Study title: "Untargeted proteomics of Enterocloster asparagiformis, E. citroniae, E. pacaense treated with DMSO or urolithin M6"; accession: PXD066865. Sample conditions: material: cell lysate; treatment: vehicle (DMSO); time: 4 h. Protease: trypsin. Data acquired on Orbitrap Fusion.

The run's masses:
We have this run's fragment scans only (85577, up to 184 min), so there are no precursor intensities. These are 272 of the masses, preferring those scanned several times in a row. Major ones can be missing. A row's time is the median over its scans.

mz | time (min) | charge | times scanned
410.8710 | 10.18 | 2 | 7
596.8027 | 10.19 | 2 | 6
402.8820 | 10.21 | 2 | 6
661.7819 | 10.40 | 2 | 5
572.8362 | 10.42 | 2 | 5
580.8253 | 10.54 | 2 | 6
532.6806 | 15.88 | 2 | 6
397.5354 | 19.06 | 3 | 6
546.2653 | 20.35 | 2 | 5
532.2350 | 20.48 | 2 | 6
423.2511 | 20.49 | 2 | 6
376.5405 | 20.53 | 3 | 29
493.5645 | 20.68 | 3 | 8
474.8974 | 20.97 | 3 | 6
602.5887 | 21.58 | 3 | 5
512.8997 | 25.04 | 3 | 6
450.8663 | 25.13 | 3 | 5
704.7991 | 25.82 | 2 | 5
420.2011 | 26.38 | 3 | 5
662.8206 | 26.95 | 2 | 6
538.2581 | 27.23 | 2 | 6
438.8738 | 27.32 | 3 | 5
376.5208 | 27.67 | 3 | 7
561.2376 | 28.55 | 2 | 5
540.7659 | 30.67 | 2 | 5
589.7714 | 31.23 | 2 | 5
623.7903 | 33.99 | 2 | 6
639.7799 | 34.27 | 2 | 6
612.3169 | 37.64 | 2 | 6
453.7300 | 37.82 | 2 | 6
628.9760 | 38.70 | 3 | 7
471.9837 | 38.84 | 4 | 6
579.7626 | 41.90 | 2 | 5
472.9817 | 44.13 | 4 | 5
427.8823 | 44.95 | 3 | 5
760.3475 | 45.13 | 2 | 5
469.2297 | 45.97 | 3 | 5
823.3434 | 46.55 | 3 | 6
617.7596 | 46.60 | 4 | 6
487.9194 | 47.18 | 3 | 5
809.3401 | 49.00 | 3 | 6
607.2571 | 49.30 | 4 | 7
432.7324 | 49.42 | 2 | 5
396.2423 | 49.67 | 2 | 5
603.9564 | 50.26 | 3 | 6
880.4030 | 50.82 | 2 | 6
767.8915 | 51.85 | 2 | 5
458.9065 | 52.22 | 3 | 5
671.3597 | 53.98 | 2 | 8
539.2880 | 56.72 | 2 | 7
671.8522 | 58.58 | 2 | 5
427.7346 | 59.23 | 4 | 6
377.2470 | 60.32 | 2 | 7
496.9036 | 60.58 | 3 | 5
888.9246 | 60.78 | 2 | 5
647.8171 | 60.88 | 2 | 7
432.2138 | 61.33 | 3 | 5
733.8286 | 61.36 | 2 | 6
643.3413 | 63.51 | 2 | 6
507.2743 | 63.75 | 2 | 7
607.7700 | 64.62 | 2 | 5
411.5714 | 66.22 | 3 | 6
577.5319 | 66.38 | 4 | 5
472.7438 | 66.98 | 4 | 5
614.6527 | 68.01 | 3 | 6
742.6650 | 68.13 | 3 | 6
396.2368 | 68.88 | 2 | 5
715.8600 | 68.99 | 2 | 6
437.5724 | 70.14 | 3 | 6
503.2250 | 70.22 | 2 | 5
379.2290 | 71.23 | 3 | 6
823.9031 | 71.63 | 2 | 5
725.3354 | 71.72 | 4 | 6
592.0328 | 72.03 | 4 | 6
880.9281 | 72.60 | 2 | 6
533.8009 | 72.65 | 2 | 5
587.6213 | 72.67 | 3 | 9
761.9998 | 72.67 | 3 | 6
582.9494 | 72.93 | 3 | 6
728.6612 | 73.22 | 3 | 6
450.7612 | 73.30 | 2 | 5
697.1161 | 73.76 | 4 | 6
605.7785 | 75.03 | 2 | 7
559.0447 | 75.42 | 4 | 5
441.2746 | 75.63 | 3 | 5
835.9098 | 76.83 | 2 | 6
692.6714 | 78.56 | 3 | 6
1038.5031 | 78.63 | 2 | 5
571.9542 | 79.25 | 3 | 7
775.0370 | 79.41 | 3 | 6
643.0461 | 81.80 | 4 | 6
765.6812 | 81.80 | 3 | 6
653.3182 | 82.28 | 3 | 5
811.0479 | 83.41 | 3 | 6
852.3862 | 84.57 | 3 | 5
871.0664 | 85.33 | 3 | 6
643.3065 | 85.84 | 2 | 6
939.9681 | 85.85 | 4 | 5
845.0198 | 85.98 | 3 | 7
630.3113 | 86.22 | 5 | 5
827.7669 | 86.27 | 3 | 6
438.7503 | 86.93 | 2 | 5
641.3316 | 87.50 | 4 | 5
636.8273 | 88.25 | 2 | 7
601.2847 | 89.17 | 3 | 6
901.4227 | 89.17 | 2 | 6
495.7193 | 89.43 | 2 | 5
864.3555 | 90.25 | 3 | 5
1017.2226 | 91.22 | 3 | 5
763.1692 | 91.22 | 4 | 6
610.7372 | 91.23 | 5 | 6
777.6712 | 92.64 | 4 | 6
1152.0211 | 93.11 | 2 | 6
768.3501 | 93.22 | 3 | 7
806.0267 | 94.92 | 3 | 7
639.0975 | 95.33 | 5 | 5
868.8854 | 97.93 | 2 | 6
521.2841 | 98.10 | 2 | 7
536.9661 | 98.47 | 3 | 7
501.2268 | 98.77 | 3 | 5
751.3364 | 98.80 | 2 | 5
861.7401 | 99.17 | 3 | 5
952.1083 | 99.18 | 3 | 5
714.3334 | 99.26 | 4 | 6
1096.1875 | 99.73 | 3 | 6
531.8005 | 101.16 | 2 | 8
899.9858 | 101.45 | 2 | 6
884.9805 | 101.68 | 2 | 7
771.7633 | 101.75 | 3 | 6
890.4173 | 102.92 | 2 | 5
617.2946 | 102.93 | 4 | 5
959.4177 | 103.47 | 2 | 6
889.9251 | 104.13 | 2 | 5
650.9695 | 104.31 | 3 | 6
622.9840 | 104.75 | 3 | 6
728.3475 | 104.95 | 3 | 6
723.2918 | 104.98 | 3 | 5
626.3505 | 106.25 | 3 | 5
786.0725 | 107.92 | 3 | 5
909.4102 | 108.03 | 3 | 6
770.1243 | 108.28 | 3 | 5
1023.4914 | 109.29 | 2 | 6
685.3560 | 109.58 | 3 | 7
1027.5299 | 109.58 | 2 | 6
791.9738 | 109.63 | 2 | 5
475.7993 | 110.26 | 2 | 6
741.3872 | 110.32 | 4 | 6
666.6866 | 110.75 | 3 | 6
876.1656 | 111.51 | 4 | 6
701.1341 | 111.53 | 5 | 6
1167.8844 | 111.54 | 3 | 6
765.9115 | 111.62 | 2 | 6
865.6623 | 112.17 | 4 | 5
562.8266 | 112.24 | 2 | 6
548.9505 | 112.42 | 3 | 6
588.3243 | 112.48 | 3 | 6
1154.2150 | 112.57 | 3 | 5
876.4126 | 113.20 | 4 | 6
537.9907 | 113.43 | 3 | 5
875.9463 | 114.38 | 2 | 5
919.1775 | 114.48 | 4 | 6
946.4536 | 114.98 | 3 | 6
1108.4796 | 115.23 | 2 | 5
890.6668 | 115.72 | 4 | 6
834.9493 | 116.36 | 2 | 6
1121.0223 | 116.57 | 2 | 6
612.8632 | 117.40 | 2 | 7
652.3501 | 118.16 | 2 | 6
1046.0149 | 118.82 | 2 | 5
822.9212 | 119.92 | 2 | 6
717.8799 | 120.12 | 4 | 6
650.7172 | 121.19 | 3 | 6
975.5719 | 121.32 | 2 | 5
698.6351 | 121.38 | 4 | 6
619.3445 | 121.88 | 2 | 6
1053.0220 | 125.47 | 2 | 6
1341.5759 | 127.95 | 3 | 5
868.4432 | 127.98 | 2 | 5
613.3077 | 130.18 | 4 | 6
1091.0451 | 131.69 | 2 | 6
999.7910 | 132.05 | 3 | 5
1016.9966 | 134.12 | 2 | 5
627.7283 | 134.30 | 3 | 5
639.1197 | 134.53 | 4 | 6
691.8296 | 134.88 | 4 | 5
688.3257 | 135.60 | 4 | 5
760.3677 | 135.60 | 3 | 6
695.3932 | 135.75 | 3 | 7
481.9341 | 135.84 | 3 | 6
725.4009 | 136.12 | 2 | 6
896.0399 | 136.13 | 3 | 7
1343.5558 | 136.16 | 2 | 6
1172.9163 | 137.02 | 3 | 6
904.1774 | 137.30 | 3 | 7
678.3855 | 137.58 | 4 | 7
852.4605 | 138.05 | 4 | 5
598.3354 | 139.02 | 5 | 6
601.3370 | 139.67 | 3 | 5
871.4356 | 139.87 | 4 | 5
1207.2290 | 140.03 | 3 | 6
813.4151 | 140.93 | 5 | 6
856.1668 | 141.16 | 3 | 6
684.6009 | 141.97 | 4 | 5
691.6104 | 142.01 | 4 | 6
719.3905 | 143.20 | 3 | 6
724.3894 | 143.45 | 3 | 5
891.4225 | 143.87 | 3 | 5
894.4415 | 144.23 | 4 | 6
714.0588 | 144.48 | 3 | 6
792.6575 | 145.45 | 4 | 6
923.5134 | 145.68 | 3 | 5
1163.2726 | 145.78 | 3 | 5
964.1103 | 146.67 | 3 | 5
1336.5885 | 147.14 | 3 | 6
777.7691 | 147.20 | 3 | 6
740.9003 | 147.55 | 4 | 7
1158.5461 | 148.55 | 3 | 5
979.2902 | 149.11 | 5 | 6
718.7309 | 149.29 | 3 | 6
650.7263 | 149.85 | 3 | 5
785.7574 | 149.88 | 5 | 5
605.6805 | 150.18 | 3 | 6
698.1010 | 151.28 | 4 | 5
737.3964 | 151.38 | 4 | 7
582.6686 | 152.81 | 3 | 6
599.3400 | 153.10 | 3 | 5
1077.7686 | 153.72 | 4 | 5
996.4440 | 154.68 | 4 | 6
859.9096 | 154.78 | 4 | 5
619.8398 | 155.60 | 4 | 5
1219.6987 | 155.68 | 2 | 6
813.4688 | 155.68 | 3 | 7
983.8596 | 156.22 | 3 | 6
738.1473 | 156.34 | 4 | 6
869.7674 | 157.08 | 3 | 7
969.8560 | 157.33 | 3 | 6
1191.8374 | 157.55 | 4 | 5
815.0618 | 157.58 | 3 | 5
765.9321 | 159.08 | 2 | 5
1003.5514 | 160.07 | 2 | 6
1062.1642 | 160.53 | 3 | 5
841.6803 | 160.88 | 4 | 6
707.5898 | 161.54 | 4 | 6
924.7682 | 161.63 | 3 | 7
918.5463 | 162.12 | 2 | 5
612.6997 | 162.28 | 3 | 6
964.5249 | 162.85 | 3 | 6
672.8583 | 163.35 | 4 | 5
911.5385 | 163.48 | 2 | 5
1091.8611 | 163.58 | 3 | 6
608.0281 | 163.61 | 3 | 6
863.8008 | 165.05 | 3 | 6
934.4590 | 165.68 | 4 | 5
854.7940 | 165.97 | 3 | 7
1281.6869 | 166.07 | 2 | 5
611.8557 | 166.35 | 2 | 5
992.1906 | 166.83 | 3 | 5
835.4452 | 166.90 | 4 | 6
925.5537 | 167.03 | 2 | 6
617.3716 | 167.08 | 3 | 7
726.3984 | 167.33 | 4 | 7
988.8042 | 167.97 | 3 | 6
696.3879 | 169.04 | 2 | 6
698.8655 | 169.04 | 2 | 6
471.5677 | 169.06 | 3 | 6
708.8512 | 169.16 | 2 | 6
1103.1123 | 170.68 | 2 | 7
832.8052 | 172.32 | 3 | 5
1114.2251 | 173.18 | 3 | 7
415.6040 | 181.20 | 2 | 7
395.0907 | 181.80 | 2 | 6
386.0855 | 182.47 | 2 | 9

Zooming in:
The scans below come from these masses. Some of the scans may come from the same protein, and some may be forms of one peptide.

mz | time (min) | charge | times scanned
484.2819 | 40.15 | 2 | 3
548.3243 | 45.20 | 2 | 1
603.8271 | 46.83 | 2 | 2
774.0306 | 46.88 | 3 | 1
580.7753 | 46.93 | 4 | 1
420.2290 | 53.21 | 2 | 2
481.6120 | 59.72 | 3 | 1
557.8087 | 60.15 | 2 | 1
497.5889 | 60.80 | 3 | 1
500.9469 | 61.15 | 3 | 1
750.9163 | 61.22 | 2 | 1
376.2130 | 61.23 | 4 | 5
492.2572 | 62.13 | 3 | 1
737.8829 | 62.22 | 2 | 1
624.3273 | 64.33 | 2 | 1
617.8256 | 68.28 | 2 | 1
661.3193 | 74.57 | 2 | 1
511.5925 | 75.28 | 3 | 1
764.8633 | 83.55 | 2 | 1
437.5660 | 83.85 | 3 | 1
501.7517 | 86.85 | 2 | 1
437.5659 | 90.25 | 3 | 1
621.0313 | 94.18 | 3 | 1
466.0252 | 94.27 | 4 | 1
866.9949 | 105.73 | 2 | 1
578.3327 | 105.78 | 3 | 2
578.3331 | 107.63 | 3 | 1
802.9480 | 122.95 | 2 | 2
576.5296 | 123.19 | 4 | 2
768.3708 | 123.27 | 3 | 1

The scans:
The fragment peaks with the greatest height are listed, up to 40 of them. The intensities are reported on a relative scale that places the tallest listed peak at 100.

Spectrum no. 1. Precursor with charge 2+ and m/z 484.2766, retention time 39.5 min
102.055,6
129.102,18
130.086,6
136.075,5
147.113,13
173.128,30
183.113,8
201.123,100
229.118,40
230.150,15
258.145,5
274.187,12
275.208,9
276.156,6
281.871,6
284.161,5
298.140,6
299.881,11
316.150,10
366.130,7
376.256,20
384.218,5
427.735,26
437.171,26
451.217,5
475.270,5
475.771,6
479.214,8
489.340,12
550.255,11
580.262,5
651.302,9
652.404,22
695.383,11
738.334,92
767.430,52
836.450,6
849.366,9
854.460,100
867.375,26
Top hit: ISDYITKK (0.99)
Protein: Molecular chaperone HtpG (ABID13_004789, A0ABV2G4U9, Enterocloster citroniae)
Matched peaks: 854.46 y7; 201.12 b2; 767.43 y6; 173.13 a2; 427.74 y7²⁺; 652.40 y5; 376.26 y3; 129.10 y1-H2O; 230.15 TK internal; 147.11 y1; 489.34 y4; 316.15 b3; 275.21 y2; 479.21 b4; 183.11 b2-H2O; 366.13 SDY internal; 130.09 y1-NH3; 298.14 b3-H2O; 836.45 y7-H2O; 475.77 precursor-H2O²⁺ iso1; 475.27 precursor-H2O²⁺; 136.08 Y immonium; 384.22 y6²⁺; 451.22 a4

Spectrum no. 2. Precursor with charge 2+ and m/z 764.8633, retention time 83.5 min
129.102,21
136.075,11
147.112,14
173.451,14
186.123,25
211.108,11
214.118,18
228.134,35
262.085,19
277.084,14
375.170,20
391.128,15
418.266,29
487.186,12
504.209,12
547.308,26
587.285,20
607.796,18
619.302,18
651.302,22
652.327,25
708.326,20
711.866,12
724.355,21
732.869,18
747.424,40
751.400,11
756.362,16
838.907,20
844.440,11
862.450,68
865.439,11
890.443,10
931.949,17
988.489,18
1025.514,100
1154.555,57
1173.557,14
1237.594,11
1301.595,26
Top hit: INM(+15.99)EYDSLEGTIK (0.99)
Protein: Molecular chaperone HtpG (ABID13_004789, A0ABV2G4U9, Enterocloster citroniae)
Matched peaks: 1025.51 y9; 862.45 y8; 1154.56 y10; 747.42 y7; 228.13 b2; 418.27 y4; 1301.60 y11; 547.31 y5; 651.30 y11²⁺; 129.10 y1-H2O; 708.33 y12²⁺; 375.17 b3; 262.09 NM(+15.99) internal; 619.30 y11-CH4SO²⁺; 732.87 precursor-CH4SO²⁺; 391.13 NM(+15.99)E internal; 147.11 y1; 277.08 M(+15.99)E internal; 504.21 b4; 487.19 b4-NH3; 211.11 b2-NH3; 136.08 Y immonium; 1237.59 y11-CH4SO; 844.44 y8-H2O

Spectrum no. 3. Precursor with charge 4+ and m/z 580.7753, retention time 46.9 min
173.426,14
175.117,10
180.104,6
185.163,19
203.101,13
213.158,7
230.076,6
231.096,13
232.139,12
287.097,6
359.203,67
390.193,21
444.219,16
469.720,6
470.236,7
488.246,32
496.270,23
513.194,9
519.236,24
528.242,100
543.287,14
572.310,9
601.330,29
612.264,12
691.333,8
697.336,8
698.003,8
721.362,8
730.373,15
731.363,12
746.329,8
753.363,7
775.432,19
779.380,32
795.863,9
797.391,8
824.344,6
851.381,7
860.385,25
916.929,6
Top hit: TEEKENEDGTKETVEIEPSR (0.90)
Protein: Molecular chaperone HtpG (ABID13_004789, A0ABV2G4U9, Enterocloster citroniae)
Matched peaks: 359.20 y3; 488.25 y4; 601.33 y5; 860.39 b15²⁺; 730.37 y6; 231.10 b2; 203.10 a2; 175.12 y1; 795.86 b14²⁺; 697.34 y18³⁺; 746.33 b13²⁺; 470.24 y4-H2O; 851.38 b15-H2O²⁺; 916.93 b16²⁺; 180.10 y3²⁺

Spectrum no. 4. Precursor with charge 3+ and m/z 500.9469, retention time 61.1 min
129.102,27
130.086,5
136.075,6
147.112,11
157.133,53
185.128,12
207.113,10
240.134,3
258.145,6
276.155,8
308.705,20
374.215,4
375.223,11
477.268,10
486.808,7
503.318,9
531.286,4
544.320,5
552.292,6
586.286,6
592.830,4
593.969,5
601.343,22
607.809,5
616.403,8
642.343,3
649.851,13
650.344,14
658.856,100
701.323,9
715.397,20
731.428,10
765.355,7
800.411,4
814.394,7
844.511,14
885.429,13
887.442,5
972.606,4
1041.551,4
Top hit: ALDNDKLDIKVEK (0.99)
Protein: Molecular chaperone HtpG (ABID13_004789, A0ABV2G4U9, Enterocloster citroniae)
Matched peaks: 658.86 y11²⁺; 157.13 a2; 129.10 y1-H2O; 601.34 y10²⁺; 715.40 y12²⁺; 308.71 y5²⁺; 844.51 y7; 650.34 y11-NH3²⁺; 885.43 b8; 649.85 y11-H2O²⁺; 185.13 b2; 375.22 y3; 147.11 y1; 731.43 y6; 477.27 y12³⁺; 503.32 y4; 616.40 y5; 276.16 y2; 486.81 y8²⁺; 258.15 y2-H2O; 130.09 y1-NH3; 544.32 y9²⁺; 592.83 y10-NH3²⁺; 972.61 y8

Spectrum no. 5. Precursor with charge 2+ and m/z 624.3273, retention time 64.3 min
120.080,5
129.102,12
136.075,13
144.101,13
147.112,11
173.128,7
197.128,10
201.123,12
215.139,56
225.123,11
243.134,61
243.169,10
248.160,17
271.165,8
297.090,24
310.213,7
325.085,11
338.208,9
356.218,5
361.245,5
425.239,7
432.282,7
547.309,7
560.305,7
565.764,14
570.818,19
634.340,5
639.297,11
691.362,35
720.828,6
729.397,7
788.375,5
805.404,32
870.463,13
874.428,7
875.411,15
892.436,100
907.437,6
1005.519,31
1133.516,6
Top hit: ELISNGSDAITK (0.99)
Protein: a variant or close relative of Molecular chaperone HtpG (ABID13_004789, A0ABV2G4U9, Enterocloster citroniae)
Matched peaks: 892.44 y9; 243.13 b2; 215.14 a2; 691.36 y7; 805.40 y8; 1005.52 y10; 248.16 y2; 875.41 y9-NH3; 129.10 y1-H2O; 201.12 IS internal; 225.12 b2-H2O; 147.11 y1; 338.21 b3-H2O; 425.24 b4-H2O; 432.28 y4; 173.13 IS-CO internal; 547.31 y5; 874.43 y9-H2O; 356.22 b3; 788.38 y8-NH3; 361.25 y3; 634.34 y6

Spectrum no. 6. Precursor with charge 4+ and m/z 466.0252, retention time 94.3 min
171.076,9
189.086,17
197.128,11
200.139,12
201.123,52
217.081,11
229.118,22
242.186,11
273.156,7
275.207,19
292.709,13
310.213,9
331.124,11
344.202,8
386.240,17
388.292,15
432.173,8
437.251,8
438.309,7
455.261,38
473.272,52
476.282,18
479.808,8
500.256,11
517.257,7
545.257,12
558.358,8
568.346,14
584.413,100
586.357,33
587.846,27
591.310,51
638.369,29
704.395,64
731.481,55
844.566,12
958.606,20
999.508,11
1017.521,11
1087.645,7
Top hit: KGSLSITSENIFPVIKK (0.99)
Protein: Molecular chaperone HtpG (ABID13_004789, A0ABV2G4U9, Enterocloster citroniae)
Matched peaks: 584.41 y5; 731.48 y6; 473.27 b5; 201.12 SL internal; 455.26 b5-H2O; 586.36 b6; 638.37 y11²⁺; 587.85 y10²⁺; 958.61 y8; 275.21 y2; 386.24 b4; 189.09 TS internal; 388.29 y3; 568.35 b6-H2O; 292.71 y5²⁺; 844.57 y7; 999.51 b10-H2O; 217.08 SE internal; 331.12 SEN internal; 1017.52 b10; 500.26 b10-H2O²⁺; 197.13 PV internal; 242.19 IK internal; 310.21 PVI internal; 171.08 TS-H2O internal; 432.17 TSEN internal; 479.81 y8²⁺; 344.20 b7²⁺; 558.36 a6; 273.16 b3; 438.31 PVIK internal; 1087.65 y9

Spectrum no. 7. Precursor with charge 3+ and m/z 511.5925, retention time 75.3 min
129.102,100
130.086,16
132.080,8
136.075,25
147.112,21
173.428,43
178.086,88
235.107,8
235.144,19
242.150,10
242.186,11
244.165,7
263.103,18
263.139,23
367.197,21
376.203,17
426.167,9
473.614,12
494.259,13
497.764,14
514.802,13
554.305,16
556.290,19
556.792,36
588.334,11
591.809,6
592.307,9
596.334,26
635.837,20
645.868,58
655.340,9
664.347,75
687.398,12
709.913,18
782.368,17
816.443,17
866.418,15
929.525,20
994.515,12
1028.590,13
Top hit: not identified

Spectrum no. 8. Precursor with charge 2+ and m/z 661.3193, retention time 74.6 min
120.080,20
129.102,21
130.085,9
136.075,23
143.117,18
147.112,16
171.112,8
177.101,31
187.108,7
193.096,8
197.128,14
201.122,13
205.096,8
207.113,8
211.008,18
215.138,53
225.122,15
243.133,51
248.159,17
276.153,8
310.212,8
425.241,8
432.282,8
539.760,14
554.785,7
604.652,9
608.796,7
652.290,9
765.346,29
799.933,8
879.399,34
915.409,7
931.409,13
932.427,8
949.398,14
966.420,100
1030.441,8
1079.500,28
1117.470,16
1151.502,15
Top hit: ELISNGC[+58.0055]DAITK (0.90)
Protein: Molecular chaperone HtpG (ABID13_004789, A0ABV2G4U9, Enterocloster citroniae)
Matched peaks: 966.42 y9; 215.14 a2; 243.13 b2; 879.40 y8; 765.35 y7; 1079.50 y10; 129.10 y1-H2O; 248.16 y2; 147.11 y1; 225.12 b2-H2O; 949.40 y9-NH3; 201.12 IS internal; 130.09 y1-NH3; 432.28 y4; 425.24 b4-H2O

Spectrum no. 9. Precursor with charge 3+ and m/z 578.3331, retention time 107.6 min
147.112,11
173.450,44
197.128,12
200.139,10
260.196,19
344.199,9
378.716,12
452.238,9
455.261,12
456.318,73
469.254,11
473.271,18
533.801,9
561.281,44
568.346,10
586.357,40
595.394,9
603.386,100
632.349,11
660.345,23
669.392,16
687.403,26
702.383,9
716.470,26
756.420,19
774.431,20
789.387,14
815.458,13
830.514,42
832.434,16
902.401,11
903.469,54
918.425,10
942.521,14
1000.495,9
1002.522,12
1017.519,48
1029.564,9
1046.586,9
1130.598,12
Compared with scan 6, this peptide measures about 128.09 Da lighter. Shared peaks include that scan's b5, b6, b7²⁺ and b10. Shifted by that mass: scan 6's y2 to 147.11 (y1 here), y3 to 260.20 (y2 here), y5 to 456.32 (y4 here), y6 to 603.39 (y5 here), y7 to 716.47 (y6 here).
Top hit: KGSLSITSENIFPVIK (0.99)
Protein: Molecular chaperone HtpG (ABID13_004789, A0ABV2G4U9, Enterocloster citroniae)
Matched peaks: 603.39 y5; 456.32 y4; 903.47 b9; 1017.52 b10; 830.51 y7; 586.36 b6; 687.40 b7; 716.47 y6; 774.43 b8; 756.42 b8-H2O; 260.20 y2; 473.27 b5; 669.39 b7-H2O; 942.52 y8-NH3; 1130.60 b11; 197.13 PV internal; 378.72 b8-H2O²⁺; 455.26 b5-H2O; 147.11 y1; 568.35 b6-H2O; 1046.59 y9; 344.20 b7²⁺; 1029.56 y9-NH3; 1000.50 b10-NH3; 452.24 b9²⁺

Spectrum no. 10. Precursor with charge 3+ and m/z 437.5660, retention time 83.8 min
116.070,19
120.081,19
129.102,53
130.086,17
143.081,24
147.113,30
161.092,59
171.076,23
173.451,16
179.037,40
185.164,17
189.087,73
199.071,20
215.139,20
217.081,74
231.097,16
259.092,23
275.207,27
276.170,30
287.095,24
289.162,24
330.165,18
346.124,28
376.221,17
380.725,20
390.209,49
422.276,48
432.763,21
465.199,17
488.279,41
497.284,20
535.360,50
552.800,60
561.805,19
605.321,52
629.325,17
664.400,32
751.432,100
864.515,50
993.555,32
Top hit: TSEELSELFKK (0.99)
Protein: Molecular chaperone HtpG (ABID13_004789, A0ABV2G4U9, Enterocloster citroniae)
Matched peaks: 751.43 y6; 217.08 SE internal; 189.09 b2; 552.80 y9-H2O²⁺; 161.09 a2; 129.10 y1-H2O; 605.32 y10²⁺; 864.52 y7; 535.36 y4; 422.28 y3; 488.28 y8-H2O²⁺; 993.56 y8; 664.40 y5; 147.11 y1; 276.17 FK internal; 346.12 SEE internal; 275.21 y2; 259.09 EE internal; 171.08 b2-H2O; 432.76 y7²⁺; 199.07 SE-H2O internal; 497.28 y8²⁺; 120.08 F immonium; 561.81 y9²⁺; 330.17 ELS internal; 130.09 y1-NH3; 376.22 y6²⁺; 231.10 EE-CO internal

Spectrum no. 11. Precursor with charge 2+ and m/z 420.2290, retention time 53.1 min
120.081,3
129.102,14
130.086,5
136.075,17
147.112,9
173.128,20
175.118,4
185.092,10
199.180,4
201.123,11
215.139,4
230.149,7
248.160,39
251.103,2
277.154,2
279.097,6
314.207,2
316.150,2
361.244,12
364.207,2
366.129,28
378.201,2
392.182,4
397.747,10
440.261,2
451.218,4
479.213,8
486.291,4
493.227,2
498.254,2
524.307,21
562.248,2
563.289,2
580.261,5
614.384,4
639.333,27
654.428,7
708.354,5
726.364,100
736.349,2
Against scan 1, this peptide measures about 128.10 Da lighter. Shared peaks include scan 1's b2, b3, b4 and y1. Moved by the same mass: that scan's y3 to 248.16 (y2 here), y4 to 361.24 (y3 here), y5 to 524.31 (y4 here), y6 to 639.33 (y5 here), y7 to 726.36 (y6 here).
Top hit: ISDYITK (0.99)
Protein: Molecular chaperone HtpG (ABID13_004789, A0ABV2G4U9, Enterocloster citroniae)
Matched peaks: 726.36 y6; 248.16 y2; 366.13 SDY internal; 639.33 y5; 524.31 y4; 173.13 a2; 136.08 Y immonium; 129.10 y1-H2O; 361.24 y3; 201.12 b2; 147.11 y1; 479.21 b4; 230.15 y2-H2O; 279.10 DY internal; 130.09 y1-NH3; 708.35 y6-H2O; 392.18 DYI internal; 215.14 IT internal; 451.22 a4; 493.23 DYIT internal; 277.15 YI internal; 251.10 DY-CO internal; 378.20 YIT internal; 316.15 b3

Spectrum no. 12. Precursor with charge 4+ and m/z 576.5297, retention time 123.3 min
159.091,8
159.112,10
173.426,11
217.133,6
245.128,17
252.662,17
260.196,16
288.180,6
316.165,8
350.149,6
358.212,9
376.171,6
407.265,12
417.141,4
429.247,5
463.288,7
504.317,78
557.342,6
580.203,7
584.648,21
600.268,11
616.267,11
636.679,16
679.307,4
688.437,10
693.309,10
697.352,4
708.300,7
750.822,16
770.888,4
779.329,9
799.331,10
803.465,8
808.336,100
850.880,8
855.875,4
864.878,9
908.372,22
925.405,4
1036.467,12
Top hit: TDRENYEKYWDDIAPFIK (0.99)
Protein: Molecular chaperone HtpG (ABID13_004789, A0ABV2G4U9, Enterocloster citroniae)
Matched peaks: 808.34 b12²⁺; 504.32 y4; 908.37 b7; 245.13 PF internal; 252.66 y4²⁺; 750.82 b11²⁺; 260.20 y2; 407.27 y3; 1036.47 b8; 600.27 b9²⁺; 616.27 b5; 799.33 b12-H2O²⁺; 688.44 y6; 693.31 b10²⁺; 779.33 b6; 864.88 b13²⁺; 358.21 PFI internal; 316.17 APF internal; 803.47 y7; 159.09 W immonium; 580.20 YWDD internal; 217.13 PF-CO internal; 288.18 y5²⁺; 350.15 YW internal; 429.25 IAPF internal; 417.14 WDD internal; 855.88 b13-H2O²⁺

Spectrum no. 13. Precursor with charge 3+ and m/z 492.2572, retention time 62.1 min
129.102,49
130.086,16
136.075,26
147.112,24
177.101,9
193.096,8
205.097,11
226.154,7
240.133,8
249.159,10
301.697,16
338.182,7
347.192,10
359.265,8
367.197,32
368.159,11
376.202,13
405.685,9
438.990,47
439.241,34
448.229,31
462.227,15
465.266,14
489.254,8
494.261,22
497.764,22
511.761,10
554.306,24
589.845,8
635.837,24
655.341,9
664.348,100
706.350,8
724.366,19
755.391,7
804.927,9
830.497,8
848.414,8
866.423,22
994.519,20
Top hit: FGYIKDEKFAEK (0.99)
Protein: Molecular chaperone HtpG (ABID13_004789, A0ABV2G4U9, Enterocloster citroniae)
Matched peaks: 664.35 y11²⁺; 129.10 y1-H2O; 367.20 y6-H2O²⁺; 136.08 Y immonium; 635.84 y10²⁺; 554.31 y9²⁺; 147.11 y1; 866.42 y7; 494.26 y4; 497.76 y8²⁺; 994.52 y8; 724.37 b6; 130.09 y1-NH3; 376.20 y6²⁺; 205.10 b2; 368.16 b3; 347.19 y3; 177.10 a2; 655.34 y11-H2O²⁺; 848.41 y7-H2O; 706.35 b6-H2O; 489.25 y8-NH3²⁺

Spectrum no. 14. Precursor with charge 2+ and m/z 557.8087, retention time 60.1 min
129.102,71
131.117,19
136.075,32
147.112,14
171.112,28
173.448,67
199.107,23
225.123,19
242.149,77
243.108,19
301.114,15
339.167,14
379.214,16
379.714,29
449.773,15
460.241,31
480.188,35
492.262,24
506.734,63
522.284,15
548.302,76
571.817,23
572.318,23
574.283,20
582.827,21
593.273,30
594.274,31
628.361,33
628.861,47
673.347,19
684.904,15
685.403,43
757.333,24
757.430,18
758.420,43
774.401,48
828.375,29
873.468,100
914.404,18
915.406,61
Top hit: IQVTVNPTDK (0.99)
Protein: Molecular chaperone HtpG (ABID13_004789, A0ABV2G4U9, Enterocloster citroniae)
Matched peaks: 873.47 y8; 242.15 b2; 129.10 y1-H2O; 774.40 y7; 460.24 y4; 492.26 y9-H2O²⁺; 574.28 y5; 673.35 y6; 225.12 b2-NH3; 147.11 y1

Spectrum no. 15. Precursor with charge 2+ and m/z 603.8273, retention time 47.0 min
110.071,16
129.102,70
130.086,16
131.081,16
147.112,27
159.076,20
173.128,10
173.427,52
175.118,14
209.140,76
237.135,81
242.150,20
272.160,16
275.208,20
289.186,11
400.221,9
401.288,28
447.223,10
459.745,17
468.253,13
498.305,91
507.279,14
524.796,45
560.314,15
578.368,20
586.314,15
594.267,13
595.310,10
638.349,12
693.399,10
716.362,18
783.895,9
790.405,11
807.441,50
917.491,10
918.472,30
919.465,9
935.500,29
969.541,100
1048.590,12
Top hit: SALQNDGFVKK (0.99)
Protein: Molecular chaperone HtpG (ABID13_004789, A0ABV2G4U9, Enterocloster citroniae)
Matched peaks: 129.10 y1-H2O; 807.44 y7; 524.80 y9²⁺; 918.47 y8-NH3; 935.50 y8; 147.11 y1; 578.37 y5; 159.08 b2; 275.21 y2; 459.75 y8-NH3²⁺; 131.08 a2; 130.09 y1-NH3; 272.16 b3; 560.31 y10²⁺; 468.25 y8²⁺; 1048.59 y9; 790.41 y7-NH3; 917.49 y8-H2O; 693.40 y6; 595.31 precursor-NH3²⁺; 400.22 b4

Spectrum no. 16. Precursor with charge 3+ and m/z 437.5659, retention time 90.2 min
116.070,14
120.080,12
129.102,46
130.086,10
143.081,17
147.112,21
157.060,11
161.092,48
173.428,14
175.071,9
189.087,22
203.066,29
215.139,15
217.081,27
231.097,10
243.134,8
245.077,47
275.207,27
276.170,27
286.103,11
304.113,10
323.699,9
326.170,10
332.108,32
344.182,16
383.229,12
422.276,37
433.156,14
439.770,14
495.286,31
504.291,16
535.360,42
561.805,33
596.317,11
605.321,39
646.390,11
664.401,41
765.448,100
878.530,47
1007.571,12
Top hit: TSDELTELFKK (0.95)
Protein: a variant or close relative of Molecular chaperone HtpG (ABID13_004789, A0ABV2G4U9, Enterocloster citroniae)
Matched peaks: 765.45 y6; 161.09 a2; 245.08 DE internal; 878.53 y7; 129.10 y1-H2O; 535.36 y4; 664.40 y5; 605.32 y10²⁺; 422.28 y3; 561.81 y9²⁺; 332.11 SDE internal; 495.29 y8-H2O²⁺; 203.07 SD internal; 275.21 y2; 217.08 DE-CO internal; 276.17 FK internal; 189.09 b2; 147.11 y1; 344.18 ELT internal; 504.29 y8²⁺; 215.14 LT internal; 439.77 y7²⁺; 433.16 b4; 383.23 y6²⁺; 1007.57 y8; 120.08 F immonium; 596.32 y10-H2O²⁺; 286.10 b3-H2O; 646.39 y5-H2O; 231.10 TE internal; 130.09 y1-NH3; 304.11 b3; 326.17 ELT-H2O internal; 323.70 y5-H2O²⁺; 175.07 SD-CO internal; 243.13 EL internal

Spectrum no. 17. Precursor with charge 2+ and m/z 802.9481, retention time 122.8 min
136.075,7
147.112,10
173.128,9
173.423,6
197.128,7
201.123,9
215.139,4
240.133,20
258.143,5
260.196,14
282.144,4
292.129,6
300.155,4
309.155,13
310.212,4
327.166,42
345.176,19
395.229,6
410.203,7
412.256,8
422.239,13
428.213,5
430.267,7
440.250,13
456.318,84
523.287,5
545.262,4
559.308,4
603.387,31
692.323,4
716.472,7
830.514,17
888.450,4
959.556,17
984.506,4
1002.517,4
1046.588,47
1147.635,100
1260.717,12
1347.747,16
Relative to scan 9, this peptide measures about 128.10 Da lighter. The peaks in common include scan 9's y1, y2, y4, y5, y6, y7 and y9. Moved by the same mass: that scan's b5 to 345.18 (b4 here), b7 to 559.31 (b6 here), b11 to 1002.52 (b10 here).
Top hit: GSLSITSENIFPVIK (0.99)
Protein: Molecular chaperone HtpG (ABID13_004789, A0ABV2G4U9, Enterocloster citroniae)
Matched peaks: 1147.64 y10; 456.32 y4; 1046.59 y9; 327.17 b4-H2O; 603.39 y5; 240.13 b3-H2O; 345.18 b4; 959.56 y8; 830.51 y7; 1347.75 y12; 260.20 y2; 440.25 b5-H2O; 1260.72 y11; 147.11 y1; 173.13 SL-CO internal; 201.12 SL internal; 197.13 PV internal; 716.47 y6; 258.14 b3; 559.31 b6; 984.51 b10-H2O; 310.21 PVI internal; 215.14 IT internal; 1002.52 b10

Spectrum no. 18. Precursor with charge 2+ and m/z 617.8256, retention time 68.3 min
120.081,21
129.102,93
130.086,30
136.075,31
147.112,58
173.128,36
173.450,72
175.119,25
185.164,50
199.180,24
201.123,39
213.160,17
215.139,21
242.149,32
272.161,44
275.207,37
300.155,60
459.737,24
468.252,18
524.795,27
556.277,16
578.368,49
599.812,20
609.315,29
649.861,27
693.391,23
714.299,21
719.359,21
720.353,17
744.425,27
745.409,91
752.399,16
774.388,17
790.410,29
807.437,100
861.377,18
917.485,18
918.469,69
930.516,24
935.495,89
Against scan 15, this peptide measures about 28.00 Da heavier. Recurring here: that scan's y1, y2, y5, y6, y7, y8, y8²⁺ and y9²⁺. Shifted by that mass: scan 15's b3 to 300.16.
Top hit: (+27.99)-SALQNDGFVKK (0.80); S(+27.99)ALQNDGFVKK (0.05)
Protein: Molecular chaperone HtpG (ABID13_004789, A0ABV2G4U9, Enterocloster citroniae)
Matched peaks for the leading candidate: 807.44 y7; 129.10 y1-H2O; 935.50 y8; 918.47 y8-NH3; 300.16 b3; 147.11 y1; 578.37 y5; 272.16 a3; 275.21 y2; 242.15 LQ internal; 130.09 y1-NH3; 790.41 y7-NH3; 609.32 precursor-NH3²⁺; 524.80 y9²⁺; 459.74 y8-NH3²⁺; 693.39 y6; 120.08 F immonium; 714.30 b7; 468.25 y8²⁺; 917.49 y8-H2O; 861.38 b8

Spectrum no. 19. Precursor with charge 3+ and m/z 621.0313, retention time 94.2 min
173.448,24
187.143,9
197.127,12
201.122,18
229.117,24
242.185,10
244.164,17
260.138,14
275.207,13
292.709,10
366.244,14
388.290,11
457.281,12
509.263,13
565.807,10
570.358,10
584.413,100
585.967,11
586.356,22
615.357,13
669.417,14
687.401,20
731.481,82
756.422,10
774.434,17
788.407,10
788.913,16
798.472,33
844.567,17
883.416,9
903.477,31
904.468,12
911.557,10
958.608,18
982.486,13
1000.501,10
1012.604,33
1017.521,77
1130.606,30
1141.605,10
The same neutral mass as scan 6, in a different charge state and at about the same time. Shared peaks include scan 6's b10, y2, y3, y5, y5²⁺, y6, y7 and y8.
Top hit: KGSLSITSENIFPVIKK (0.99)
Protein: Molecular chaperone HtpG (ABID13_004789, A0ABV2G4U9, Enterocloster citroniae)
Matched peaks: 584.41 y5; 731.48 y6; 1017.52 b10; 903.48 b9; 1130.61 b11; 586.36 b6; 687.40 b7; 201.12 SL internal; 958.61 y8; 844.57 y7; 774.43 b8; 366.24 y6²⁺; 275.21 y2; 509.26 b10²⁺; 615.36 precursor-NH3³⁺; 197.13 PV internal; 457.28 IFPV internal; 388.29 y3; 242.19 IK internal; 292.71 y5²⁺; 565.81 b11²⁺; 756.42 b8-H2O; 1000.50 b10-NH3

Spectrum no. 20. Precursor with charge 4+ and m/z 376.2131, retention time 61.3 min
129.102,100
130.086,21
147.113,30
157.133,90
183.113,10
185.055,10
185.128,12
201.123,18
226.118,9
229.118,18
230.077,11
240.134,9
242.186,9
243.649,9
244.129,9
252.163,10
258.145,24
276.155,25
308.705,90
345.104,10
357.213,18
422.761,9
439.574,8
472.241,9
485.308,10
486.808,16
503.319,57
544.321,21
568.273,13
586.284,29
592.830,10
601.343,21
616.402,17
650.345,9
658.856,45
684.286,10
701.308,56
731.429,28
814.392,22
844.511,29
Top hit: ALDNDKLDIKVEK at M+1 (0.99)
Protein: Molecular chaperone HtpG (ABID13_004789, A0ABV2G4U9, Enterocloster citroniae)
Matched peaks: 129.10 y1-H2O; 308.71 y5²⁺; 157.13 a2; 503.32 y4; 658.86 y11²⁺; 147.11 y1; 844.51 y7; 731.43 y6; 276.16 y2; 258.15 y2-H2O; 544.32 y9²⁺; 601.34 y10²⁺; 130.09 y1-NH3; 229.12 LD internal; 357.21 y3-H2O; 201.12 LD-CO internal; 616.40 y5; 486.81 y8²⁺; 185.13 b2; 230.08 DN internal; 345.10 DND internal; 592.83 y10-NH3²⁺; 485.31 y4-H2O; 252.16 y4²⁺; 244.13 DK internal; 650.35 y11-NH3²⁺; 422.76 y7²⁺; 243.65 y4-NH3²⁺; 242.19 KL internal; 472.24 DKLD internal; 439.57 y11³⁺

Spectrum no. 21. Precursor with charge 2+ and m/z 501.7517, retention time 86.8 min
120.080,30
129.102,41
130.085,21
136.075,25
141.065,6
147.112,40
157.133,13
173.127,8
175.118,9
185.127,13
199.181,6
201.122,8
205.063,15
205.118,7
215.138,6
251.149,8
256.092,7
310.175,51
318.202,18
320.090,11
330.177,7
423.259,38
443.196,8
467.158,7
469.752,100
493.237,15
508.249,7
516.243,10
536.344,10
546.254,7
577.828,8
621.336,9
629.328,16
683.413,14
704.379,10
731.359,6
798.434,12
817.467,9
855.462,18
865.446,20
Top hit: M(+15.99)GDFILYK (0.99)
Protein: Molecular chaperone HtpG (ABID13_004789, A0ABV2G4U9, Enterocloster citroniae)
Matched peaks: 469.75 precursor-CH4SO²⁺; 310.18 y2; 129.10 y1-H2O; 147.11 y1; 423.26 y3; 120.08 F immonium; 136.08 Y immonium; 130.09 y1-NH3; 855.46 y7; 629.33 b6-CH4SO; 205.06 b2; 493.24 precursor-NH3²⁺; 683.41 y5; 798.43 y6; 320.09 b3; 516.24 b5-CH4SO; 536.34 y4; 256.09 b3-CH4SO; 467.16 b4; 141.07 b2-CH4SO

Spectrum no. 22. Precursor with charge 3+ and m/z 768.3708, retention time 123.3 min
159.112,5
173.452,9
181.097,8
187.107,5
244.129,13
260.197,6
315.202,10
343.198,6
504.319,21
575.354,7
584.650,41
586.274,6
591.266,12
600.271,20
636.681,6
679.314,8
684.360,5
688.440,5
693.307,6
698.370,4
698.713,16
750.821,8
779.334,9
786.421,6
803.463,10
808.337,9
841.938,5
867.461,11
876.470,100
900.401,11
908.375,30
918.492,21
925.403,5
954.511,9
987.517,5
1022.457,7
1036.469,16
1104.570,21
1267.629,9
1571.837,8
The same neutral mass as scan 12, at another charge and at about the same time. Recurring here: scan 12's b9²⁺, b10²⁺, b11²⁺, b12²⁺, y2, y4, y6 and y7.
Top hit: TDRENYEKYWDDIAPFIK (0.99)
Protein: Molecular chaperone HtpG (ABID13_004789, A0ABV2G4U9, Enterocloster citroniae)
Matched peaks: 908.38 b7; 1104.57 y9; 918.49 y8; 504.32 y4; 600.27 b9²⁺; 1036.47 b8; 591.27 b9-H2O²⁺; 900.40 b14²⁺; 803.46 y7; 808.34 b12²⁺; 1267.63 y10; 779.33 b6; 750.82 b11²⁺; 1022.46 b16²⁺; 575.35 y5; 260.20 y2; 693.31 b10²⁺; 688.44 y6; 698.37 y11²⁺

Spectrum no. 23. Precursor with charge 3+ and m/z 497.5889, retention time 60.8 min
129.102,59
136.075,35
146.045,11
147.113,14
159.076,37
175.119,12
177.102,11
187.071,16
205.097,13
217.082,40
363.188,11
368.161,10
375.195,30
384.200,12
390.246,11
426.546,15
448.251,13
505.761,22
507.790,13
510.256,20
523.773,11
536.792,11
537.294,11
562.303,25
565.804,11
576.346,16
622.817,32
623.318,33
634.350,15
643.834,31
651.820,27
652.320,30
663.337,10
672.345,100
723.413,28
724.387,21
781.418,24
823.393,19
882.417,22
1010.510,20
Top hit: FGYIKDEKFSEK (0.99)
Protein: a variant or close relative of Molecular chaperone HtpG (ABID13_004789, A0ABV2G4U9, Enterocloster citroniae)
Matched peaks: 672.35 y11²⁺; 129.10 y1-H2O; 217.08 SE internal; 136.08 Y immonium; 643.83 y10²⁺; 375.20 y6-H2O²⁺; 562.30 y9²⁺; 882.42 y7; 505.76 y8²⁺; 510.26 y4; 1010.51 y8; 147.11 y1; 205.10 b2; 384.20 y6²⁺; 363.19 y3; 177.10 a2; 368.16 b3; 663.34 y11-H2O²⁺

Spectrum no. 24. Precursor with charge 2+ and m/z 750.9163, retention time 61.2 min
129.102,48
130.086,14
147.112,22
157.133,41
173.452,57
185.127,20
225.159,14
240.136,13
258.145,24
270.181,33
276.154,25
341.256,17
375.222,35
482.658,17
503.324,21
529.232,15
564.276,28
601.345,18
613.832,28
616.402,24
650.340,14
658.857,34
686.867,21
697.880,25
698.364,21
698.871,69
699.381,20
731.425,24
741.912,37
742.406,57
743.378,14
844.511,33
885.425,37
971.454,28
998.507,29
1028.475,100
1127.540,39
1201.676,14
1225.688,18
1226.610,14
Same neutral mass as scan 4, at another charge and at about the same time. Shared peaks include scan 4's y2, y3, y4, y5, y6, y7, y10²⁺ and y11²⁺.
Top hit: ALDNDKLDIKVEK (0.99)
Protein: Molecular chaperone HtpG (ABID13_004789, A0ABV2G4U9, Enterocloster citroniae)
Matched peaks: 742.41 precursor-NH3²⁺; 129.10 y1-H2O; 157.13 a2; 885.43 b8; 741.91 precursor-H2O²⁺; 375.22 y3; 658.86 y11²⁺; 844.51 y7; 998.51 b9; 276.15 y2; 616.40 y5; 258.15 y2-H2O; 731.43 y6; 147.11 y1; 503.32 y4; 185.13 b2; 1225.69 b11; 601.35 y10²⁺; 341.26 IKV internal; 529.23 b5; 130.09 y1-NH3; 650.34 y11-NH3²⁺; 1201.68 y10

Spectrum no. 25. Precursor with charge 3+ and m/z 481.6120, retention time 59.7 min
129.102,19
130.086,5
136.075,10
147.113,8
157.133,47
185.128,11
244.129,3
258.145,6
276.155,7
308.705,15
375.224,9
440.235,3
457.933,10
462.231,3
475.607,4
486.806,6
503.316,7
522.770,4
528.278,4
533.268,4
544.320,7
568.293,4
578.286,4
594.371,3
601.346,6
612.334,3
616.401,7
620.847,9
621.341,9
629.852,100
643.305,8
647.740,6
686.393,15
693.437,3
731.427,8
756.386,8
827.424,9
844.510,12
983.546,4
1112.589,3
Top hit: ALGNDKLDIKVEK (0.99)
Protein: a variant or close relative of Molecular chaperone HtpG (ABID13_004789, A0ABV2G4U9, Enterocloster citroniae)
Matched peaks: 629.85 y11²⁺; 157.13 a2; 129.10 y1-H2O; 308.71 y5²⁺; 686.39 y12²⁺; 844.51 y7; 185.13 b2; 457.93 y12³⁺; 375.22 y3; 621.34 y11-NH3²⁺; 827.42 b8; 620.85 y11-H2O²⁺; 147.11 y1; 731.43 y6; 503.32 y4; 276.16 y2; 544.32 y9²⁺; 616.40 y5; 601.35 y10²⁺; 258.15 y2-H2O; 486.81 y8²⁺; 130.09 y1-NH3; 475.61 precursor-H2O³⁺; 244.13 DK internal

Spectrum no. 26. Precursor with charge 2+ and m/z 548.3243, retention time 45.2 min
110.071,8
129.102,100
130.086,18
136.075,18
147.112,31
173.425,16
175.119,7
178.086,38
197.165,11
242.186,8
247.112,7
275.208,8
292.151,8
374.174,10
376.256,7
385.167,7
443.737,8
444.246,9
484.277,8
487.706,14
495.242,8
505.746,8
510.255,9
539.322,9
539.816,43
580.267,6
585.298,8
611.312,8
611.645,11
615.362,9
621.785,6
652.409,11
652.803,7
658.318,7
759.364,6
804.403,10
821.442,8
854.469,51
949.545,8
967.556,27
Compared with scan 1, the neutral mass is about 128.10 Da heavier. Recurring here: scan 1's y1, y2, y3, y5 and y7. Shifted by that mass: that scan's b3 to 444.25 (b4 here).
Top hit: KISDYITKK (0.99)
Protein: Molecular chaperone HtpG (ABID13_004789, A0ABV2G4U9, Enterocloster citroniae)
Matched peaks: 129.10 y1-H2O; 854.47 y7; 539.82 precursor-NH3²⁺; 147.11 y1; 967.56 y8; 130.09 y1-NH3; 136.08 Y immonium; 652.41 y5; 539.32 precursor-H2O²⁺; 444.25 b4; 484.28 y8²⁺; 821.44 b7; 949.55 b8; 242.19 b2; 275.21 y2; 376.26 y3

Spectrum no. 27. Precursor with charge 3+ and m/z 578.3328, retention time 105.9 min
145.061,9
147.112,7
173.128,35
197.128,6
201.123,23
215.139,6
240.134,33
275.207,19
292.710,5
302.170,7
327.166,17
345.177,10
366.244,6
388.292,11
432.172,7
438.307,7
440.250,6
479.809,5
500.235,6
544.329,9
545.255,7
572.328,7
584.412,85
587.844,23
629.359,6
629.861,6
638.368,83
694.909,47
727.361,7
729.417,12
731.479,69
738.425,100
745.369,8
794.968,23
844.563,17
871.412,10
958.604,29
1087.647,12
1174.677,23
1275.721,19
Against scan 17, this peptide measures about 128.09 Da heavier. The peaks in common include that scan's b4 and y1. Shifted by that mass: that scan's y2 to 388.29 (y3 here), y4 to 584.41 (y5 here), y5 to 731.48 (y6 here), y6 to 844.56 (y7 here), y7 to 958.60 (y8 here).
Top hit: GSLSITSENIFPVIKK (0.99)
Protein: Molecular chaperone HtpG (ABID13_004789, A0ABV2G4U9, Enterocloster citroniae)
Matched peaks: 738.43 y13²⁺; 584.41 y5; 638.37 y11²⁺; 731.48 y6; 694.91 y12²⁺; 173.13 SL-CO internal; 240.13 b3-H2O; 958.60 y8; 587.84 y10²⁺; 1174.68 y10; 794.97 y14²⁺; 201.12 SL internal; 1275.72 y11; 275.21 y2; 844.56 y7; 327.17 b4-H2O; 1087.65 y9; 729.42 y13-H2O²⁺; 388.29 y3; 345.18 b4; 871.41 b9-H2O; 544.33 y9²⁺; 145.06 b2; 302.17 SIT internal; 147.11 y1; 438.31 PVIK internal; 572.33 precursor-H2O³⁺; 432.17 TSEN internal; 629.86 y11-H2O²⁺ iso1; 197.13 PV internal; 629.36 y11-H2O²⁺; 440.25 b5-H2O; 366.24 y6²⁺; 215.14 IT internal; 292.71 y5²⁺; 479.81 y8²⁺

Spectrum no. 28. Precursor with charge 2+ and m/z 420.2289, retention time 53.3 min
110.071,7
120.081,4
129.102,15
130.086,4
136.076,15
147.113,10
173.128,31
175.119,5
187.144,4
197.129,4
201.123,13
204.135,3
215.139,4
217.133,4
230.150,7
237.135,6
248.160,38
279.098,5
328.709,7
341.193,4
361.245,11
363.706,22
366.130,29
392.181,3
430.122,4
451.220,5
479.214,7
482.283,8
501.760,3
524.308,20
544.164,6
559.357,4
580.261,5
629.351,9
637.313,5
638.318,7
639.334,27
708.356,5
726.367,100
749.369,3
The same precursor as scan 11 and at about the same time. The peaks in common include scan 11's b2, b4, y1, y2, y3, y4, y5 and y6.
Top hit: ISDYITK (0.99)
Protein: Molecular chaperone HtpG (ABID13_004789, A0ABV2G4U9, Enterocloster citroniae)
Matched peaks: 726.37 y6; 248.16 y2; 173.13 a2; 366.13 SDY internal; 639.33 y5; 524.31 y4; 136.08 Y immonium; 129.10 y1-H2O; 201.12 b2; 361.25 y3; 147.11 y1; 479.21 b4; 230.15 y2-H2O; 279.10 DY internal; 708.36 y6-H2O; 451.22 a4; 130.09 y1-NH3; 215.14 IT internal; 187.14 IT-CO internal; 197.13 IT-H2O internal; 392.18 DYI internal

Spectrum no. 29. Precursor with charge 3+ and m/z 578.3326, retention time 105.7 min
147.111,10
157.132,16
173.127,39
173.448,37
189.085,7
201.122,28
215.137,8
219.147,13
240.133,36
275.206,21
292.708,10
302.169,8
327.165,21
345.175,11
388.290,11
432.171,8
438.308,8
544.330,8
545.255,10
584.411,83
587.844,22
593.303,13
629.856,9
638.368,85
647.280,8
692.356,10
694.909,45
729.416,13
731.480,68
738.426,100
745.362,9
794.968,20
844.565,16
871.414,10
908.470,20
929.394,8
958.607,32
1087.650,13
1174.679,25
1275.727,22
The same precursor as scan 27 and at about the same time. Shared peaks include that scan's y9²⁺, y10, y10²⁺, y11, y11²⁺, y12²⁺, y13²⁺ and y14²⁺.
Top hit: GSLSITSENIFPVIKK (0.99)
Protein: Molecular chaperone HtpG (ABID13_004789, A0ABV2G4U9, Enterocloster citroniae)
Matched peaks: 738.43 y13²⁺; 638.37 y11²⁺; 584.41 y5; 731.48 y6; 694.91 y12²⁺; 173.13 SL-CO internal; 240.13 b3-H2O; 958.61 y8; 201.12 SL internal; 1174.68 y10; 1275.73 y11; 587.84 y10²⁺; 327.17 b4-H2O; 275.21 y2; 794.97 y14²⁺; 844.57 y7; 1087.65 y9; 729.42 y13-H2O²⁺; 345.18 b4; 388.29 y3; 871.41 b9-H2O; 292.71 y5²⁺; 147.11 y1; 629.86 y11-NH3²⁺; 215.14 IT internal; 302.17 SIT internal; 544.33 y9²⁺; 438.31 PVIK internal; 432.17 TSEN internal; 189.09 TS internal

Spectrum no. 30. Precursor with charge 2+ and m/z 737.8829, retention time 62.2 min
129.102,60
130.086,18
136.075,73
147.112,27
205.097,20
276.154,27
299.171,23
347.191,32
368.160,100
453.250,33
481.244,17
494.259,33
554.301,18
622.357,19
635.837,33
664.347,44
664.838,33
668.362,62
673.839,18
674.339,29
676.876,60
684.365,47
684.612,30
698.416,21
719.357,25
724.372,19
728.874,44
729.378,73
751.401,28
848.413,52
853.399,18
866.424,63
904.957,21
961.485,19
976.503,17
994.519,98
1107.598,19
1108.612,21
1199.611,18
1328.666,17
The same neutral mass as scan 13, in a different charge state and at about the same time. Recurring here: scan 13's y1, y3, y4, y7, y8, y9²⁺, y10²⁺ and y11²⁺.
Top hit: FGYIKDEKFAEK (0.99)
Protein: Molecular chaperone HtpG (ABID13_004789, A0ABV2G4U9, Enterocloster citroniae)
Matched peaks: 368.16 b3; 994.52 y8; 729.38 precursor-NH3²⁺; 136.08 Y immonium; 866.42 y7; 129.10 y1-H2O; 848.41 y7-H2O; 728.87 precursor-H2O²⁺; 664.35 y11²⁺; 664.84 b11²⁺; 453.25 a4; 635.84 y10²⁺; 494.26 y4; 347.19 y3; 751.40 y6; 147.11 y1; 276.15 y2; 205.10 b2; 724.37 b6; 622.36 y5; 1107.60 y9; 1199.61 b10; 130.09 y1-NH3; 554.30 y9²⁺; 853.40 b7; 1328.67 b11; 976.50 y8-H2O; 481.24 b4

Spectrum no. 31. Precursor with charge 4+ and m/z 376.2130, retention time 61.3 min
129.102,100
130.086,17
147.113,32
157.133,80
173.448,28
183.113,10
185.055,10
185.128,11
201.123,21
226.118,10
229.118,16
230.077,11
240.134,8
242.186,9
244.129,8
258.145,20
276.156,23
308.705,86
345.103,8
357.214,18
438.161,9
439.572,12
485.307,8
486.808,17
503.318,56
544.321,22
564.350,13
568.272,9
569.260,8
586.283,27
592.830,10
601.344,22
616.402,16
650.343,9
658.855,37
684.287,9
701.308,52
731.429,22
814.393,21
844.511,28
Top hit: ALDNDKLDIKVEK at M+1 (0.99)
Protein: Molecular chaperone HtpG (ABID13_004789, A0ABV2G4U9, Enterocloster citroniae)
Matched peaks: 129.10 y1-H2O; 308.71 y5²⁺; 157.13 a2; 503.32 y4; 658.86 y11²⁺; 147.11 y1; 844.51 y7; 276.16 y2; 731.43 y6; 544.32 y9²⁺; 601.34 y10²⁺; 201.12 LD-CO internal; 258.15 y2-H2O; 357.21 y3-H2O; 130.09 y1-NH3; 486.81 y8²⁺; 616.40 y5; 229.12 LD internal; 439.57 y11³⁺; 230.08 DN internal; 185.13 b2; 592.83 y10-NH3²⁺; 650.34 y11-NH3²⁺; 242.19 KL internal; 244.13 DK internal; 485.31 y4-H2O; 345.10 DND internal

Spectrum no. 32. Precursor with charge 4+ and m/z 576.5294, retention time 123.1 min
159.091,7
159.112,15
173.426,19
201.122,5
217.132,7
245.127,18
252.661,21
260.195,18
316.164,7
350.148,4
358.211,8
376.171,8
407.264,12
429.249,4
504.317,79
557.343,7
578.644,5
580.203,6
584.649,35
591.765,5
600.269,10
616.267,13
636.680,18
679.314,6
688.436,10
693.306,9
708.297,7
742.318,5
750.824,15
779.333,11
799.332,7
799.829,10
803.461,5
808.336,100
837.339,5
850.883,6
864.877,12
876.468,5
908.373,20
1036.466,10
The same precursor as scan 12 and at about the same time. Recurring here: that scan's b12²⁺, b13²⁺, y2, y3, y4, y4²⁺, y6 and y7.
Top hit: TDRENYEKYWDDIAPFIK (0.99)
Protein: Molecular chaperone HtpG (ABID13_004789, A0ABV2G4U9, Enterocloster citroniae)
Matched peaks: 808.34 b12²⁺; 504.32 y4; 252.66 y4²⁺; 908.37 b7; 245.13 PF internal; 260.20 y2; 750.82 b11²⁺; 616.27 b5; 864.88 b13²⁺; 407.26 y3; 779.33 b6; 799.83 b12-NH3²⁺; 1036.47 b8; 600.27 b9²⁺; 688.44 y6; 693.31 b10²⁺; 358.21 PFI internal; 799.33 b12-H2O²⁺; 316.16 APF internal; 217.13 PF-CO internal; 159.09 W immonium; 580.20 YWDD internal; 803.46 y7; 742.32 b11-NH3²⁺; 350.15 YW internal; 429.25 IAPF internal

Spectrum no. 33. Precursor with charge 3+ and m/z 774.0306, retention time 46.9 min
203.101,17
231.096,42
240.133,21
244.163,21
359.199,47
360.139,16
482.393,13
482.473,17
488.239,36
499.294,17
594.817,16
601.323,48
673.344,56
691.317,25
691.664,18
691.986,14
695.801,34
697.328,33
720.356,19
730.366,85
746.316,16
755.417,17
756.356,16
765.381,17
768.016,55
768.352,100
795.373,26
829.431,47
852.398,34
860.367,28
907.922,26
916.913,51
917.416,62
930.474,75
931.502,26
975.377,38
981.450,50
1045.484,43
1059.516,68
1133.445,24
The same neutral mass as scan 3, at another charge and at about the same time. The peaks in common include scan 3's b2, b13²⁺, b16²⁺, y3, y4, y5, y6 and y18³⁺.
Top hit: TEEKENEDGTKETVEIEPSR (0.99)
Protein: Molecular chaperone HtpG (ABID13_004789, A0ABV2G4U9, Enterocloster citroniae)
Matched peaks: 768.35 precursor-NH3³⁺; 730.37 y6; 930.47 y8; 1059.52 y9; 917.42 b16²⁺ iso1; 673.34 y12²⁺; 768.02 precursor-H2O³⁺; 916.91 b16²⁺; 601.32 y5; 359.20 y3; 829.43 y7; 1045.48 y18²⁺; 231.10 b2; 975.38 b8; 488.24 y4; 852.40 y15²⁺; 695.80 b12²⁺; 697.33 y18³⁺; 795.37 y14²⁺; 1133.45 b10; 203.10 a2; 746.32 b13²⁺; 360.14 b3

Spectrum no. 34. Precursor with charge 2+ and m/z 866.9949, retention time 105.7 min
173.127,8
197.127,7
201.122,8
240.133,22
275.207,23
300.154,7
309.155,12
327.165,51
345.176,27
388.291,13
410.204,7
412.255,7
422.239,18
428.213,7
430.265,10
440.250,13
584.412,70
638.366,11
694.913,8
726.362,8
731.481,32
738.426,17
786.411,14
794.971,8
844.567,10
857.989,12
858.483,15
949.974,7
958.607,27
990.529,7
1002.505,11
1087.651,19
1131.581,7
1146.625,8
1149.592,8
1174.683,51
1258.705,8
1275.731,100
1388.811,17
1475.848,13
The same neutral mass as scan 29, in a different charge state and at about the same time. The peaks in common include scan 29's y8, y9, y10, y11, y11²⁺, y12²⁺, y13²⁺ and y14²⁺.
Top hit: GSLSITSENIFPVIKK (0.99)
Protein: Molecular chaperone HtpG (ABID13_004789, A0ABV2G4U9, Enterocloster citroniae)
Matched peaks: 1275.73 y11; 584.41 y5; 327.17 b4-H2O; 1174.68 y10; 731.48 y6; 345.18 b4; 958.61 y8; 275.21 y2; 240.13 b3-H2O; 1087.65 y9; 1388.81 y12; 738.43 y13²⁺; 858.48 precursor-NH3²⁺; 440.25 b5-H2O; 388.29 y3; 1475.85 y13; 857.99 precursor-H2O²⁺; 638.37 y11²⁺; 1002.51 b10; 844.57 y7; 1258.71 y11-NH3; 173.13 SL-CO internal; 201.12 SL internal; 794.97 y14²⁺; 1149.59 b11; 694.91 y12²⁺; 1131.58 b11-H2O; 197.13 PV internal

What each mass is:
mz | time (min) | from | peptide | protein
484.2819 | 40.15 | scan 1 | ISDYITKK | Molecular chaperone HtpG (A0ABV2G4U9)
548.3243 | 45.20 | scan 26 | KISDYITKK | Molecular chaperone HtpG (A0ABV2G4U9)
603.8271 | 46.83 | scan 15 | SALQNDGFVKK | Molecular chaperone HtpG (A0ABV2G4U9)
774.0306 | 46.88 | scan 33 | TEEKENEDGTKETVEIEPSR | Molecular chaperone HtpG (A0ABV2G4U9)
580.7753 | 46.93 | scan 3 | TEEKENEDGTKETVEIEPSR | Molecular chaperone HtpG (A0ABV2G4U9)
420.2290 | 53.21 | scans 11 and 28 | ISDYITK | Molecular chaperone HtpG (A0ABV2G4U9)
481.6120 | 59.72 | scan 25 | ALGNDKLDIKVEK | a variant or close relative of Molecular chaperone HtpG (A0ABV2G4U9)
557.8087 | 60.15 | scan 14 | IQVTVNPTDK | Molecular chaperone HtpG (A0ABV2G4U9)
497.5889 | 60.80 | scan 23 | FGYIKDEKFSEK | a variant or close relative of Molecular chaperone HtpG (A0ABV2G4U9)
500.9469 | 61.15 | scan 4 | ALDNDKLDIKVEK | Molecular chaperone HtpG (A0ABV2G4U9)
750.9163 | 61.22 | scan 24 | ALDNDKLDIKVEK | Molecular chaperone HtpG (A0ABV2G4U9)
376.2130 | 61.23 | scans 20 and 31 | ALDNDKLDIKVEK at M+1 | Molecular chaperone HtpG (A0ABV2G4U9)
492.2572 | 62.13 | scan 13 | FGYIKDEKFAEK | Molecular chaperone HtpG (A0ABV2G4U9)
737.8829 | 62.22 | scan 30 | FGYIKDEKFAEK | Molecular chaperone HtpG (A0ABV2G4U9)
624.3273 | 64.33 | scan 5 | ELISNGSDAITK | a variant or close relative of Molecular chaperone HtpG (A0ABV2G4U9)
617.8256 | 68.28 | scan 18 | (+27.99)-SALQNDGFVKK (site uncertain) | Molecular chaperone HtpG (A0ABV2G4U9)
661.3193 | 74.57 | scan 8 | ELISNGC[+58.0055]DAITK | Molecular chaperone HtpG (A0ABV2G4U9)
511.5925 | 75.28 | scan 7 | unknown | -
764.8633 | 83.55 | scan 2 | INM(+15.99)EYDSLEGTIK | Molecular chaperone HtpG (A0ABV2G4U9)
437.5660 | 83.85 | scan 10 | TSEELSELFKK | Molecular chaperone HtpG (A0ABV2G4U9)
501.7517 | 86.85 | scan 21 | M(+15.99)GDFILYK | Molecular chaperone HtpG (A0ABV2G4U9)
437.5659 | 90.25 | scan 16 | TSDELTELFKK | a variant or close relative of Molecular chaperone HtpG (A0ABV2G4U9)
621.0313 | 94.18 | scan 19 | KGSLSITSENIFPVIKK | Molecular chaperone HtpG (A0ABV2G4U9)
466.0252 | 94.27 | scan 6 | KGSLSITSENIFPVIKK | Molecular chaperone HtpG (A0ABV2G4U9)
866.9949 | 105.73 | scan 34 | GSLSITSENIFPVIKK | Molecular chaperone HtpG (A0ABV2G4U9)
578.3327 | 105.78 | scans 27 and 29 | GSLSITSENIFPVIKK | Molecular chaperone HtpG (A0ABV2G4U9)
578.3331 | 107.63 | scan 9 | KGSLSITSENIFPVIK | Molecular chaperone HtpG (A0ABV2G4U9)
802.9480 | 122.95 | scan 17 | GSLSITSENIFPVIK | Molecular chaperone HtpG (A0ABV2G4U9)
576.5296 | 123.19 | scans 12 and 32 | TDRENYEKYWDDIAPFIK | Molecular chaperone HtpG (A0ABV2G4U9)
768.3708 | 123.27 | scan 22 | TDRENYEKYWDDIAPFIK | Molecular chaperone HtpG (A0ABV2G4U9)

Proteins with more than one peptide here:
- Scans 1, 2, 3, 4, 5, 6, 8, 9, 10, 11, 12, 13, 14, 15, 16, 17, 18, 19, 20, 21, 22, 23, 24, 25, 26, 27, 28, 29, 30, 31, 32, 33 and 34: 21 peptides of Molecular chaperone HtpG (ABID13_004789, A0ABV2G4U9, Enterocloster citroniae) or of its close relatives.